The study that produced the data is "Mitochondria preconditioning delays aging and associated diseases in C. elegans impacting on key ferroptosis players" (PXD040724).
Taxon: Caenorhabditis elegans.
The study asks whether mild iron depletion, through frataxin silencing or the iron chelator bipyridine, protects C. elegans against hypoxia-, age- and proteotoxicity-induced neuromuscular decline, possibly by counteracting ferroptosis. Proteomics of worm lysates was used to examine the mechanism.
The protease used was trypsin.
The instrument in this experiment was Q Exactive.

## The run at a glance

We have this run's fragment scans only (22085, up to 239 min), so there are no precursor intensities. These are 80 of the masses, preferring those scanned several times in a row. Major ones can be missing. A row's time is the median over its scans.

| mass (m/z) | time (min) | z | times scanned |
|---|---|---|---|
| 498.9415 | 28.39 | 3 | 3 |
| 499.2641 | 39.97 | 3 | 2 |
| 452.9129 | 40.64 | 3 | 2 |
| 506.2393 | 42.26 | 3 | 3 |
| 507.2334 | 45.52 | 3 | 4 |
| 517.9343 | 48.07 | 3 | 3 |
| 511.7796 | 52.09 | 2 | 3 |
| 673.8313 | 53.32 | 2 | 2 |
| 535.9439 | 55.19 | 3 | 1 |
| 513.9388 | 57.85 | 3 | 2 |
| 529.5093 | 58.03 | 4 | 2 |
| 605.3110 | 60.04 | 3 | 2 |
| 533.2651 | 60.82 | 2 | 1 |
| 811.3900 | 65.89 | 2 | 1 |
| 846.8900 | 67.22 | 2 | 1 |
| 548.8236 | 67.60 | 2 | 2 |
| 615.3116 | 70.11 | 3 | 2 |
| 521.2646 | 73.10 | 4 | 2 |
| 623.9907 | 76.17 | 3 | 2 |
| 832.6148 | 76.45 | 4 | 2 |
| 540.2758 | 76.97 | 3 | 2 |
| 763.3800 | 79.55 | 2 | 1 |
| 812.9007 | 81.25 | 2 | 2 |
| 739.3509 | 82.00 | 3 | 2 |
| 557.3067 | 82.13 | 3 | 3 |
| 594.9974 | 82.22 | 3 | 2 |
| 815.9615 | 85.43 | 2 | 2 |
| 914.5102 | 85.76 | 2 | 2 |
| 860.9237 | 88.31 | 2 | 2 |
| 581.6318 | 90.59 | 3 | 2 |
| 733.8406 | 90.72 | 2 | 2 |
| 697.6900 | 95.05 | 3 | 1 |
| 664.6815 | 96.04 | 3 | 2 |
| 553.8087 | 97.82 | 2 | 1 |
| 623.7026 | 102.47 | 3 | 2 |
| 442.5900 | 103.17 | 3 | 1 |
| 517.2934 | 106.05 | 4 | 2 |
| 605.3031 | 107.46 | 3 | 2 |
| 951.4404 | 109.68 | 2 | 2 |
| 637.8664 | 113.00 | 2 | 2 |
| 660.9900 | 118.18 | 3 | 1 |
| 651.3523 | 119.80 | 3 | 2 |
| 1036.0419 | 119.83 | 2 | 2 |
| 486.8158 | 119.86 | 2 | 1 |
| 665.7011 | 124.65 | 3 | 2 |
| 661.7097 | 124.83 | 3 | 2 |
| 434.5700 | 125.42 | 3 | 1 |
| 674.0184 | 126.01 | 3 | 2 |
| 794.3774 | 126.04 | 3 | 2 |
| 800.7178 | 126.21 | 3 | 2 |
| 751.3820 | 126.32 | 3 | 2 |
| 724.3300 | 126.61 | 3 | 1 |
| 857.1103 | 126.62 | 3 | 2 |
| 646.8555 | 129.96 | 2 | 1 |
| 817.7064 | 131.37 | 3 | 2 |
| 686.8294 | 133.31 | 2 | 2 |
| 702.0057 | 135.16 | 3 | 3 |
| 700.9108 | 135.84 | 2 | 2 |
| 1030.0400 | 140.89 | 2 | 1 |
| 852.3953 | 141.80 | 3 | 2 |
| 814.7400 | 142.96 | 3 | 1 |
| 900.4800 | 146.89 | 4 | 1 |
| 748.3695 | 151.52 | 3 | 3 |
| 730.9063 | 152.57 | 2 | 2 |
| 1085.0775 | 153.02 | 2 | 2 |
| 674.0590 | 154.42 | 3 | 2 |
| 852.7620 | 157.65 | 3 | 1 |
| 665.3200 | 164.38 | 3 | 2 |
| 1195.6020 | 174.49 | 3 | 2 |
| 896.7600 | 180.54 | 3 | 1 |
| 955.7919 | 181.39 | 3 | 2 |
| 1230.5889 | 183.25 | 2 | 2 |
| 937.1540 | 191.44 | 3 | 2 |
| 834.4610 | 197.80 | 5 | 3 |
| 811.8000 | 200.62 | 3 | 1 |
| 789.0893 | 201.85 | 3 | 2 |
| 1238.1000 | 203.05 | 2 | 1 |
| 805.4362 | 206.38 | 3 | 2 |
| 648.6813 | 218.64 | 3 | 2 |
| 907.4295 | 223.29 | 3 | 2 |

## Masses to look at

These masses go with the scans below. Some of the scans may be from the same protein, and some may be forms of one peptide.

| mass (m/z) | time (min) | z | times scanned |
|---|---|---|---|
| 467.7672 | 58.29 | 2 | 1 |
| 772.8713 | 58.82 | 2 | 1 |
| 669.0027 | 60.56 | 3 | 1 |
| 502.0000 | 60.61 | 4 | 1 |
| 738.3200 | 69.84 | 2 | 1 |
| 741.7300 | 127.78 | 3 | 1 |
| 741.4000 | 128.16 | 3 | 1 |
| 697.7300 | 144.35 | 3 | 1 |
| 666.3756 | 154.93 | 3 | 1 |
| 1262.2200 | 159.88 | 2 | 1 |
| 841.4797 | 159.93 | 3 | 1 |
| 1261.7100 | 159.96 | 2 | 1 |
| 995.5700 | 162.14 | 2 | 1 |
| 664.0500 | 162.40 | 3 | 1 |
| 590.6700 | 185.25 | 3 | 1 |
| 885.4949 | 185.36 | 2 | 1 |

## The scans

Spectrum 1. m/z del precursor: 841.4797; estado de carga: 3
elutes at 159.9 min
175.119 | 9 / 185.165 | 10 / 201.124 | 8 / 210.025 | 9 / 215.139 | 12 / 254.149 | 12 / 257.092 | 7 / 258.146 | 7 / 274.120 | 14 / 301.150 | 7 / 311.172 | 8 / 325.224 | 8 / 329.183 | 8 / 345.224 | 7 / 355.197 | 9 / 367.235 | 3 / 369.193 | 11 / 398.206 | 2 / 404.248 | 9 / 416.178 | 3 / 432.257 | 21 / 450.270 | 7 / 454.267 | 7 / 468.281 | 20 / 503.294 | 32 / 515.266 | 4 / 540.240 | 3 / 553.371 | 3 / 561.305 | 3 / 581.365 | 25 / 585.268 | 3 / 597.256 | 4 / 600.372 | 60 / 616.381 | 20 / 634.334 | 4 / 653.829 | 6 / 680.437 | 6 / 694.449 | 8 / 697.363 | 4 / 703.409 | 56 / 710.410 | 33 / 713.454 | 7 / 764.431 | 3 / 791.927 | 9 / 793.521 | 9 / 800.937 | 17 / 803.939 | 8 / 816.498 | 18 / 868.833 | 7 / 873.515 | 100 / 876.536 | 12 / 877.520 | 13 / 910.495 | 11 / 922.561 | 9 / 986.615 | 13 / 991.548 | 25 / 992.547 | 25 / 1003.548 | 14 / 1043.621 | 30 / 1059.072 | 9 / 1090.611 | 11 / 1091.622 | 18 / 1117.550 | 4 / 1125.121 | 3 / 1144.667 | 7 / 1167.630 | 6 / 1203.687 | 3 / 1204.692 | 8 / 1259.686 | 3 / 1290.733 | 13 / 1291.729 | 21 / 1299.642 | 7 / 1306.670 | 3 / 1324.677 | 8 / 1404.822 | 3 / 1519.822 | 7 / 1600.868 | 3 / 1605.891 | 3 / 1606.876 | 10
Assigned peaks: y1+ +R (175.119); y3+ +AV (345.224); y4+ +S (432.257); y5+ +A (503.294); y6+ +L (616.381); y7+ +S (703.409); y8+ +L (816.498); y9+ +G (873.515); y11+ +GI (1043.621); y12+ +T (1144.667); y17+ (1600.868); y17++ (800.937); b4+ (367.235); b7+ +VTL (680.437); b8+ +I (793.521); b9+ +E (922.561); y17-H2O++ (791.927); a2+ (185.165); VPG internal (254.149); GVT internal (258.146); TGIG internal (329.183); PGVT internal (355.197); PGVTL internal (468.281); PGVTLI internal (581.365)
Match: LVPGVTLIEPTSGNTGIGLSLASAVR
Estimated confidence: probable, 95%
Probably mixed in: WSLQSVNVSDISLVDYIPVKEK (3+), giving b2+ (274.120); y3+ (404.248); y5+ (600.372); y6+ (713.454); y8+ (991.548); y9+ (1090.611); y11+ (1290.733)

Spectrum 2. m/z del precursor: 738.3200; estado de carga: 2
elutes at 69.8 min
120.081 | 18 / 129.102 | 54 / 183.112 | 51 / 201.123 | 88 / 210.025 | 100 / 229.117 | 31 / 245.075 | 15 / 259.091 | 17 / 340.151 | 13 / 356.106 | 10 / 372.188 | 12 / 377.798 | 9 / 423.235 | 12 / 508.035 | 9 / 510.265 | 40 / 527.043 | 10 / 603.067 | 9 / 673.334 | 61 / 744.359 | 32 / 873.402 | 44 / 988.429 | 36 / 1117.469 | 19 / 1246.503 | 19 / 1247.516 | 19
Assigned peaks: y3+ +FTR (423.235); y4+ +S (510.265); y5+ +Y (673.334); y6+ +A (744.359); y7+ +E (873.402); y8+ +D (988.429); y9+ +E (1117.469); y10+ +E (1246.503); b2+ +EV (229.117); b3-H2O+ (340.151); a2+ (201.123); ED internal (245.075); EE internal (259.091); imm(F) (120.081); y10+ M+1 (1247.516)
Match: EVEEDEAYSFTR picked at isotope +1
Estimated confidence: secure, 99%

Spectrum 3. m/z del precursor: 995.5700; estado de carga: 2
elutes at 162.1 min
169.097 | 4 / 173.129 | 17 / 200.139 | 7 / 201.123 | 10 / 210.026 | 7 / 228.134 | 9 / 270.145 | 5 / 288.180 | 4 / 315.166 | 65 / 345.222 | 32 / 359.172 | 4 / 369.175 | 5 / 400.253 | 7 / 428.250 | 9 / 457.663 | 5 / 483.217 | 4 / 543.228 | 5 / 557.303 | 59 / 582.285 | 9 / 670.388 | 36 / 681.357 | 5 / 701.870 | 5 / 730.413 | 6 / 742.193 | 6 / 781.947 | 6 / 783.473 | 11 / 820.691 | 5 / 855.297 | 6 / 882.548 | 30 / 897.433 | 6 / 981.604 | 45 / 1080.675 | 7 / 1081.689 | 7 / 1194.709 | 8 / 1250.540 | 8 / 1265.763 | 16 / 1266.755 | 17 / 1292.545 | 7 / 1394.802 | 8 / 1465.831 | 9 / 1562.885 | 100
Assigned peaks: y3+ +GIR (345.222); y5+ +PD (557.303); y6+ +L (670.388); y7+ +L (783.473); y8+ +V (882.548); y9+ +V (981.604); y10+ +V (1080.675); y11+ +N (1194.709); y12+ +A (1265.763); y13+ +E (1394.802); y14+ +A (1465.831); y15+ +P (1562.885); y15++ (781.947); b2+ +SL (201.123); b3+ +N (315.166); b4+ +L (428.250); a2+ (173.129); a4+ (400.253); PA internal (169.097); LN-CO internal (200.139); LN internal (228.134); PAEA internal (369.175); PAEAN internal (483.217); PAEANV internal (582.285)
Match: SLNLPAEANVVVLLPDGIR
Estimated confidence: secure, 99%

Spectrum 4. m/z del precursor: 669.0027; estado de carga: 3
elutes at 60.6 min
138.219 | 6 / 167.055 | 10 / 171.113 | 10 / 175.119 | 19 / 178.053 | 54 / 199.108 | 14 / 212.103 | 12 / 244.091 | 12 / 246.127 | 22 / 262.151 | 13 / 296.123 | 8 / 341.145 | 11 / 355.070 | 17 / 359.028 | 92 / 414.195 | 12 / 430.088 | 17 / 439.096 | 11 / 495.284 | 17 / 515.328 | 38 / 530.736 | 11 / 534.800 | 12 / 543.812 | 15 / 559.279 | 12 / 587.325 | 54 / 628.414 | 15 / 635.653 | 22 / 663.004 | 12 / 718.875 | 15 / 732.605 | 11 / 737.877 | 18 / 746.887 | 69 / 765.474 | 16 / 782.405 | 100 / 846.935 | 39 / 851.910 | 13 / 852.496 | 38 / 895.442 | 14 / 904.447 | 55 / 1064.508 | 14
Assigned peaks: y1+ +R (175.119); y5+ (515.328); y6+ +I (628.414); y7+ +H (765.474); y8+ +S (852.496); y9++ +H (495.284); y10++ +P (543.812); y11++ +S (587.325); y14++ +GFD (746.887); y15++ +A (782.405); y16++ +E (846.935); b2+ +TP (199.108); y10-H2O++ (534.800); y14-H2O++ (737.877); y17-NH3++ (895.442); b3-NH3+ (296.123); a2+ (171.113); parent-H2O+++ (663.004); PN internal (212.103); NE internal (244.091); PNE internal (341.145)
Match: TPNEAGFDSPHSHIGVALR
Estimated confidence: secure, 99%

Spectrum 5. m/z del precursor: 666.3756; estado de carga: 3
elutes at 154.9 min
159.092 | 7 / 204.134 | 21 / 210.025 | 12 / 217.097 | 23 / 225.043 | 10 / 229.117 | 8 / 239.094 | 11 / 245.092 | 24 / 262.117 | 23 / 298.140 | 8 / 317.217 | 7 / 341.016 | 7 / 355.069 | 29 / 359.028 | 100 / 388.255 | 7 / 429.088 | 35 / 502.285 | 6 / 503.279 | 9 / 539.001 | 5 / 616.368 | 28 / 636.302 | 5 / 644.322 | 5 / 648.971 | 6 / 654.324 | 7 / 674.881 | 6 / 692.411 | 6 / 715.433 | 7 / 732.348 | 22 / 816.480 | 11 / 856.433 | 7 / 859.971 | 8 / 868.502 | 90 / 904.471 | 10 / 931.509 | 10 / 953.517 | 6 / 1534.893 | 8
Assigned peaks: y2+ +GK (204.134); y3+ +I (317.217); y4+ +A (388.255); y5+ +D (503.279); y6+ +L (616.368); y7+ +V (715.433); y8+ +T (816.480); y9+ +D (931.509); y16++ (868.502); b2+ +FN (262.117); b5+ +PER (644.322); b8+ +PLV (953.517); b2-NH3+ (245.092); LD internal (229.117); PERPLV internal (692.411)
Match: FNPERPLVLDTVLDAIGK
Estimated confidence: secure, 99%

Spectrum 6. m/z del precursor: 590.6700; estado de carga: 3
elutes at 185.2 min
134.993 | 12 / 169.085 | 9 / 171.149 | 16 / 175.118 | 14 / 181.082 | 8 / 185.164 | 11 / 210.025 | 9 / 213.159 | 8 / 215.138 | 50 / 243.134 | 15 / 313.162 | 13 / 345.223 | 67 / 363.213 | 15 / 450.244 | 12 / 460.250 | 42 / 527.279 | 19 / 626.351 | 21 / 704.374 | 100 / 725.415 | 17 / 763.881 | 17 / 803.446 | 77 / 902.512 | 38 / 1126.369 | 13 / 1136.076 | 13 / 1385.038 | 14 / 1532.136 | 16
Assigned peaks: y1+ +R (175.118); y3+ +GI (345.223); y4+ +D (460.250); y6+ +LM (704.374); y7+ +V (803.446); y8+ +V (902.512); b2+ +EL (243.134); a2+ (215.138); IV-CO internal (185.164); IV internal (213.159); PAGSTI internal (527.279)
Match: ELPAGSTIVVVLMDGIR
Estimated confidence: probable, 90%

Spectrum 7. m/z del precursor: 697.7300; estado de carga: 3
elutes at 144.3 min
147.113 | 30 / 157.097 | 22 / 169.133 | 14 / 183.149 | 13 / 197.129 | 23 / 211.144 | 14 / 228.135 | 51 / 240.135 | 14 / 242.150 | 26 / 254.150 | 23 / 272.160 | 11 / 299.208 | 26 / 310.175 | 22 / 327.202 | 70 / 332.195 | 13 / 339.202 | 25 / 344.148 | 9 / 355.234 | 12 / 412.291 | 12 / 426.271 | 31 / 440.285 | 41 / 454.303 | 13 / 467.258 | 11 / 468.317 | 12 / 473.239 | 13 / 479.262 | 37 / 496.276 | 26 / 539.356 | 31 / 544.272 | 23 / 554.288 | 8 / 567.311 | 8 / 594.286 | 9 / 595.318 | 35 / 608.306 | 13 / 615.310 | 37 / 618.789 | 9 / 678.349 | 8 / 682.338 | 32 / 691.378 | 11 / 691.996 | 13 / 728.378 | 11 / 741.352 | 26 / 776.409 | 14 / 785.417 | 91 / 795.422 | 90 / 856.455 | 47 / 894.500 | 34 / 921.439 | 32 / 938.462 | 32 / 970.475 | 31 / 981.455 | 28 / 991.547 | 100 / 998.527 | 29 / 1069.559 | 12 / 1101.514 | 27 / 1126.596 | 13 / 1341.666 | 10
Assigned peaks: y1+ +K (147.113); y2+ +Y (310.175); y3+ +Y (473.239); y4+ +A (544.272); y5+ +A (615.310); y7+ +GI (785.417); y8+ +A (856.455); y10+ +AA (998.527); y11+ +A (1069.559); y12+ +G (1126.596); y14+ +NT (1341.666); y16++ +PL (776.409); b2+ +VG (157.097); b3+ +A (228.135); b4+ +V (327.202); b5+ +V (426.271); b6+ +I (539.356); a4+ (299.208); AGI internal (242.150); PLNTGA internal (554.288)
Match: VGAVVIPLNTGAAAAGIAAYYK picked at isotope +1
Estimated confidence: secure, 99%

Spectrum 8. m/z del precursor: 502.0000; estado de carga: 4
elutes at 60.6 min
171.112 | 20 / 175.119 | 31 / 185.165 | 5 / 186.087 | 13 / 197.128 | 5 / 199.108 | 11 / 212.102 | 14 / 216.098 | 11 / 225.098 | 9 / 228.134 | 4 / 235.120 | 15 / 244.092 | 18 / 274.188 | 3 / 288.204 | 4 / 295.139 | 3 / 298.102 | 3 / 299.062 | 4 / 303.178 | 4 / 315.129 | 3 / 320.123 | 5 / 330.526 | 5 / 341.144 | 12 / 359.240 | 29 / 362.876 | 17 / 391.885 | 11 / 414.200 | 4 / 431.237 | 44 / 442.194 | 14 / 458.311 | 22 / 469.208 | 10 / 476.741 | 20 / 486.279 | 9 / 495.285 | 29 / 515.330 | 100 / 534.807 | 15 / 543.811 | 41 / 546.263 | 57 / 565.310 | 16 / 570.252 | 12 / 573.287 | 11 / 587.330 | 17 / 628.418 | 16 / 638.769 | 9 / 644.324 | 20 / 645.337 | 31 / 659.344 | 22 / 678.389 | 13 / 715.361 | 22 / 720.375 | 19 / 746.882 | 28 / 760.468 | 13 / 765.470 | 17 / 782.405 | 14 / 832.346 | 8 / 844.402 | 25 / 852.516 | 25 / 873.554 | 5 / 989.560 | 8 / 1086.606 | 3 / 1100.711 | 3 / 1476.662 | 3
The same neutral mass as scan 4, in a different charge state and at about the same time. Shared peaks include scan 4's y6+, y7+, y8+, y9++, y10++, y11++, y14++ and y15++.
Assigned peaks: y1+ +R (175.119); y2+ +L (288.204); y3+ +A (359.240); y4+ +V (458.311); y5+ +G (515.330); y6+ +I (628.418); y7+ +H (765.470); y8+ +S (852.516); y9+ +H (989.560); y9++ (495.285); y9+++ (330.526); y10+ +P (1086.606); y10++ (543.811); y10+++ (362.876); y11++ +S (587.330); y11+++ (391.885); y14++ +GFD (746.882); y15++ +A (782.405); y18++++ +PNE (476.741); b2+ +TP (199.108); b4+ +NE (442.194); b6+ +AG (570.252); b8+ +FD (832.346); y9-H2O++ (486.279); y10-H2O++ (534.807); b3-H2O+ (295.139); a2+ (171.112); a4+ (414.200); PN internal (212.102); NE-CO internal (216.098); HS internal (225.098); GVA internal (228.134); PH internal (235.120); NE internal (244.092); NEA internal (315.129); GFD internal (320.123); PNE internal (341.144); PNEAG internal (469.208)
Match: TPNEAGFDSPHSHIGVALR
Estimated confidence: secure, 99%

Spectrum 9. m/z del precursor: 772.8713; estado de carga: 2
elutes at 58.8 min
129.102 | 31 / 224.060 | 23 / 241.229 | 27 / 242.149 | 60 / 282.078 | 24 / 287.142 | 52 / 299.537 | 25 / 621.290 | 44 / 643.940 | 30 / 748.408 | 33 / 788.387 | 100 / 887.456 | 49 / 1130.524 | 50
Assigned peaks: y8+ (788.387); y9+ +V (887.456); y11+ +NE (1130.524); b2+ +[Acetyl]-MI (287.142); y1-H2O+ (129.102); y12-NH3++ (621.290); IQ internal (242.149)
Match: [Acetyl]-MIQNEVSATHGSTK
Estimated confidence: probable, 90%

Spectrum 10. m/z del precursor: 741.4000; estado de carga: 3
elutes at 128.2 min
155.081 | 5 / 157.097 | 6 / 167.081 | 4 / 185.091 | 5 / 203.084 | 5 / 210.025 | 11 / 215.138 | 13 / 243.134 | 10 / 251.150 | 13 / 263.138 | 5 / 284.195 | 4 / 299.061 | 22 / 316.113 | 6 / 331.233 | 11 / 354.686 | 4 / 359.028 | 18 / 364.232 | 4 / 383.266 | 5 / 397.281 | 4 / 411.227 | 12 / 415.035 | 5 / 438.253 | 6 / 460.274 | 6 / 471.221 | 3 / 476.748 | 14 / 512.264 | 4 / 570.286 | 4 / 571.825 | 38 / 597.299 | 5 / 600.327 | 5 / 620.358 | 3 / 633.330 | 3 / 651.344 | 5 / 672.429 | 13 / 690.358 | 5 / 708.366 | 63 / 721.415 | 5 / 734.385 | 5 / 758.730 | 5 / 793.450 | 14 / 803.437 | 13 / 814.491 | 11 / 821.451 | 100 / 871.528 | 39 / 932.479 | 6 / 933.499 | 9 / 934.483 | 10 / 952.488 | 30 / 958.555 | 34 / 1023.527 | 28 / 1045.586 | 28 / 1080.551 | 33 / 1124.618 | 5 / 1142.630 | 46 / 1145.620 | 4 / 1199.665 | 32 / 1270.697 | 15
Assigned peaks: y3+ +AIK (331.233); y4+ +E (460.274); y6+ +VL (672.429); y8+ +AA (814.491); y9+ +G (871.528); y10+ +S (958.555); y11+ +S (1045.586); y12+ +P (1142.630); y12++ (571.825); y13+ +G (1199.665); y13++ (600.327); y14+ +A (1270.697); b2+ +HL (251.150); b3+ +I (364.232); b6+ +GTE (651.344); b7+ +G (708.366); b7++ (354.686); b8+ +I (821.451); b8++ (411.227); b9+ +M (952.488); b9++ (476.748); b10+ +A (1023.527); b10++ (512.264); b11+ +G (1080.551); y12-H2O+ (1124.618); b6-H2O+ (633.330); b7-H2O+ (690.358); b8-H2O+ (803.437); b9-H2O+ (934.483); a8+ (793.450); GP internal (155.081); PS-CO internal (157.097); PS-H2O internal (167.081); PS internal (185.091); MA internal (203.084); LE-CO internal (215.138); LE internal (243.134); LIG internal (284.195); PSSGAA internal (471.221)
Match: HLIGTEGIMAGPSSGAAVLEAIK
Estimated confidence: secure, 99%

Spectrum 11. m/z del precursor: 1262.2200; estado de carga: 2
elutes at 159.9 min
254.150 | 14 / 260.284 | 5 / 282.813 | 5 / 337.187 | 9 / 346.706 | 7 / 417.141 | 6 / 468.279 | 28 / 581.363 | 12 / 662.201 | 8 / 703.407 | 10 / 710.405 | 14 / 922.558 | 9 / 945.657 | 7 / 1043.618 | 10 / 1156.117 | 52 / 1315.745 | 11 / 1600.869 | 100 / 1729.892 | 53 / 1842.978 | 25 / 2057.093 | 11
Assigned peaks: y7+ (703.407); y11+ (1043.618); y14+ +GNT (1315.745); y17+ +PTS (1600.869); y18+ +E (1729.892); y19+ +I (1842.978); y21+ +TL (2057.093); b9+ (922.558); VPG internal (254.150); PGVTL internal (468.279); PGVTLI internal (581.363)
Match: LVPGVTLIEPTSGNTGIGLSLASAVR picked at isotope +1
Estimated confidence: probable, 90%

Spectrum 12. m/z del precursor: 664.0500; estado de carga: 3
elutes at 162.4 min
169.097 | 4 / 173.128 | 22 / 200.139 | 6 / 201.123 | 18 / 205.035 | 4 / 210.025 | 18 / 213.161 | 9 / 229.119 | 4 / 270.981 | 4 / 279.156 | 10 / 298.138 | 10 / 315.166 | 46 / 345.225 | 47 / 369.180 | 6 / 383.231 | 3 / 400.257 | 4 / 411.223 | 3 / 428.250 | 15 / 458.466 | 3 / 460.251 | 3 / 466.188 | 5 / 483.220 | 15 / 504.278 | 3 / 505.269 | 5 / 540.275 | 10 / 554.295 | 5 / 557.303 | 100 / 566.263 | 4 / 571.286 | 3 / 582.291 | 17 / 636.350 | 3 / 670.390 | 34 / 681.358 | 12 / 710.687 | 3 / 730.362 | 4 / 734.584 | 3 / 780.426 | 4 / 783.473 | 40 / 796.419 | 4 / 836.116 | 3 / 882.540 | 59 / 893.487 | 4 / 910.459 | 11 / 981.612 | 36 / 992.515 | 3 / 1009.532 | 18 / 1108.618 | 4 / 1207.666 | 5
The same neutral mass as scan 3, at another charge and at about the same time. Shared peaks include scan 3's b3+, b4+, y3+, y5+, y6+, y7+, y8+ and y9+.
Assigned peaks: y3+ +GIR (345.225); y4+ +D (460.251); y5+ +P (557.303); y5++ (279.156); y6+ +L (670.390); y7+ +L (783.473); y8+ +V (882.540); y9+ +V (981.612); b2+ +SL (201.123); b3+ +N (315.166); b4+ +L (428.250); b8+ (796.419); b9+ +N (910.459); b10+ +V (1009.532); b12+ +VV (1207.666); y5-NH3+ (540.275); y7-H2O++ (383.231); b3-NH3+ (298.138); b4-NH3+ (411.223); a2+ (173.128); a4+ (400.257); PA internal (169.097); VL internal (213.161); PAEAN internal (483.220); PAEANV internal (582.291)
Match: SLNLPAEANVVVLLPDGIR
Estimated confidence: secure, 99%

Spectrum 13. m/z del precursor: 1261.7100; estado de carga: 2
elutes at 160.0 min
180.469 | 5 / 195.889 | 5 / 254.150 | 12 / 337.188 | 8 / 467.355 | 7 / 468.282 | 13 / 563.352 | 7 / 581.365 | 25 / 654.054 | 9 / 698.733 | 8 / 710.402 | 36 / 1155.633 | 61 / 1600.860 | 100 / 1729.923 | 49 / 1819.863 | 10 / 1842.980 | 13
Assigned peaks: y17+ (1600.860); y18+ +E (1729.923); y19+ +I (1842.980); y24++ (1155.633); VPG internal (254.150); PGVTL internal (468.282); PGVTLI internal (581.365)
Match: LVPGVTLIEPTSGNTGIGLSLASAVR
Estimated confidence: uncertain, 60%

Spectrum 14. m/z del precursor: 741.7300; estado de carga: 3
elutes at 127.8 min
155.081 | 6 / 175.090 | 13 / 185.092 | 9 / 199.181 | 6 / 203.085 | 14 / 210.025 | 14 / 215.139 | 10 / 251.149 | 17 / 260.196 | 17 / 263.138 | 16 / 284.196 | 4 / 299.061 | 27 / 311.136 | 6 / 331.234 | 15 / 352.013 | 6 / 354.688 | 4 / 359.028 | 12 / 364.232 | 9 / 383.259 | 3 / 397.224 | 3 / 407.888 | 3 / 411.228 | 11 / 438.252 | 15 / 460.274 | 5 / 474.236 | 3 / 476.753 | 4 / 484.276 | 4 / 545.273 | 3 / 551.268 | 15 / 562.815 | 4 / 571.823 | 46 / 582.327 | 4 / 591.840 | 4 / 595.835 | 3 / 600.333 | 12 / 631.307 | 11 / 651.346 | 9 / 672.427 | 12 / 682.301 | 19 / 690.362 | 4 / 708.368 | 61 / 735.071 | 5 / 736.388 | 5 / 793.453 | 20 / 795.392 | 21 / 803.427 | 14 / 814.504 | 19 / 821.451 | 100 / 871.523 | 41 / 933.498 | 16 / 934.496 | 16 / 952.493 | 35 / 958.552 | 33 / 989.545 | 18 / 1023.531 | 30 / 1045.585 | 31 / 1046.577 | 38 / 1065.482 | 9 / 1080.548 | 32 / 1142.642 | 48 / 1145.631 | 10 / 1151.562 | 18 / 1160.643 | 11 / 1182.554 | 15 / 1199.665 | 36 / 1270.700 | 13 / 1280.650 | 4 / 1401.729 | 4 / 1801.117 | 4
Assigned peaks: y2+ +IK (260.196); y3+ +A (331.234); y4+ +E (460.274); y6+ +VL (672.427); y8+ +AA (814.504); y9+ +G (871.523); y10+ +S (958.552); y11+ +S (1045.585); y12+ +P (1142.642); y12++ (571.823); y13+ +G (1199.665); y13++ (600.333); y14+ +A (1270.700); y15+ +M (1401.729); b2+ +HL (251.149); b3+ +I (364.232); b6+ +GTE (651.346); b7+ +G (708.368); b7++ (354.688); b8+ +I (821.451); b8++ (411.228); b9+ +M (952.493); b9++ (476.753); b10+ +A (1023.531); b11+ +G (1080.548); y12-H2O++ (562.815); b7-H2O+ (690.362); a8+ (793.453); GP internal (155.081); MA-CO internal (175.090); PS internal (185.092); MA internal (203.085); LIG internal (284.196)
Match: HLIGTEGIMAGPSSGAAVLEAIK picked at isotope +1
Estimated confidence: secure, 99%

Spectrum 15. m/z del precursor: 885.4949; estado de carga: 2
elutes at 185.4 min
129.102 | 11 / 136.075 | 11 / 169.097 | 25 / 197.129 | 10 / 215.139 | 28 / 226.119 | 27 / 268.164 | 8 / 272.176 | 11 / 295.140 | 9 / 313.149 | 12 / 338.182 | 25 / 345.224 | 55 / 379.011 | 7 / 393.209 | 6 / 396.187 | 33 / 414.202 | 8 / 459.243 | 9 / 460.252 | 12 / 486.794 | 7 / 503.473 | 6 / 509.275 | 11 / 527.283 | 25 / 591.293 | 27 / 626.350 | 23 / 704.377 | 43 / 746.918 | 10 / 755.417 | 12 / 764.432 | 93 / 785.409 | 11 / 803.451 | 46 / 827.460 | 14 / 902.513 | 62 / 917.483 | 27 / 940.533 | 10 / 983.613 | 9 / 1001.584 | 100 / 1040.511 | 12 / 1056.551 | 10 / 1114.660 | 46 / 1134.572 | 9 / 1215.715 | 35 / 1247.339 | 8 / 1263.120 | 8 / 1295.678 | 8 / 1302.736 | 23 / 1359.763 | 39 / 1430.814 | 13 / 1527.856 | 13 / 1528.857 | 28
Same neutral mass as scan 6, at another charge and at about the same time. The peaks in common include that scan's y3+, y4+, y6+, y7+ and y8+.
Assigned peaks: y3+ +GIR (345.224); y4+ +D (460.252); y5+ +M (591.293); y6+ +L (704.377); y7+ +V (803.451); y8+ +V (902.513); y9+ +V (1001.584); y10+ +I (1114.660); y11+ +T (1215.715); y12+ +S (1302.736); y13+ +G (1359.763); y14+ +A (1430.814); y15+ +P (1527.856); y15++ (764.432); b4-H2O+ (393.209); a2+ (215.139); PA internal (169.097); PAG internal (226.119); PAGS internal (313.149); PAGSTI internal (527.283)
Match: ELPAGSTIVVVLMDGIR
Estimated confidence: secure, 99%

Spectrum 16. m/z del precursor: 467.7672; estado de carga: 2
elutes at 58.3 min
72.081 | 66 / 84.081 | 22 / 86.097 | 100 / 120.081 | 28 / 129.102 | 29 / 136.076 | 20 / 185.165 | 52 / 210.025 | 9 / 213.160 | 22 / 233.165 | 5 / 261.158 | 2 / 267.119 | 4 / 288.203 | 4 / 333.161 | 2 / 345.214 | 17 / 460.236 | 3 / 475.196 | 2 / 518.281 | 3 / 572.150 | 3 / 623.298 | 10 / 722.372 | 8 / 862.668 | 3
Assigned peaks: y3+ +PTK (345.214); y4+ +D (460.236); y5+ +Y (623.298); y6+ +V (722.372); b2+ +VL (213.160); y1-H2O+ (129.102); a2+ (185.165); imm(V) (72.081); imm(K-NH3) (84.081); imm(L/I) (86.097); imm(Y) (136.076)
Match: VLVYDPTK
Estimated confidence: secure, 99%

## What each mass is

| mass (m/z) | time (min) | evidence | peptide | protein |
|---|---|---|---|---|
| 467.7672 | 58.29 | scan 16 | VLVYDPTK | cbs-1 |
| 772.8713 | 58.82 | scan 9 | [Acetyl]-MIQNEVSATHGSTK | cbs-1 |
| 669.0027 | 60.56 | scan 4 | TPNEAGFDSPHSHIGVALR | cbs-1 |
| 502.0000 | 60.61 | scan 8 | TPNEAGFDSPHSHIGVALR | cbs-1 |
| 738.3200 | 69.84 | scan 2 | EVEEDEAYSFTR picked at isotope +1 | cbs-1 |
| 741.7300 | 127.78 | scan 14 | HLIGTEGIMAGPSSGAAVLEAIK picked at isotope +1 | cbs-1 |
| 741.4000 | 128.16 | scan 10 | HLIGTEGIMAGPSSGAAVLEAIK | cbs-1 |
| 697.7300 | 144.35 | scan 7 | VGAVVIPLNTGAAAAGIAAYYK picked at isotope +1 | cbs-1 |
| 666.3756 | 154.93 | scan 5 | FNPERPLVLDTVLDAIGK | cbs-1 |
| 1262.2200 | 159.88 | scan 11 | LVPGVTLIEPTSGNTGIGLSLASAVR picked at isotope +1 | cbs-1 |
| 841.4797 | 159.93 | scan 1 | LVPGVTLIEPTSGNTGIGLSLASAVR | cbs-1 |
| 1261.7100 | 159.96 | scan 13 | LVPGVTLIEPTSGNTGIGLSLASAVR (uncertain) | cbs-1, if the peptide is right |
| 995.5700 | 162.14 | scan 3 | SLNLPAEANVVVLLPDGIR | cbs-1 |
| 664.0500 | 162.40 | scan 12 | SLNLPAEANVVVLLPDGIR | cbs-1 |
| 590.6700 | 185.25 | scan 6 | ELPAGSTIVVVLMDGIR | cbs-1 |
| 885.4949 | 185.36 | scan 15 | ELPAGSTIVVVLMDGIR | cbs-1 |

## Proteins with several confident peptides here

- Scans 1, 2, 3, 4, 5, 6, 7, 8, 9, 10, 11, 12, 14, 15 and 16: 10 peptides of Cystathionine beta-synthase cbs-1 (cbs-1, G5EFH8). These scans cover residues 1-14, 189-210, 250-284, 288-304, 340-347, 371-388, 441-466, 496-514 and 666-684 of its 704 residues. Scan 13 may belong here too.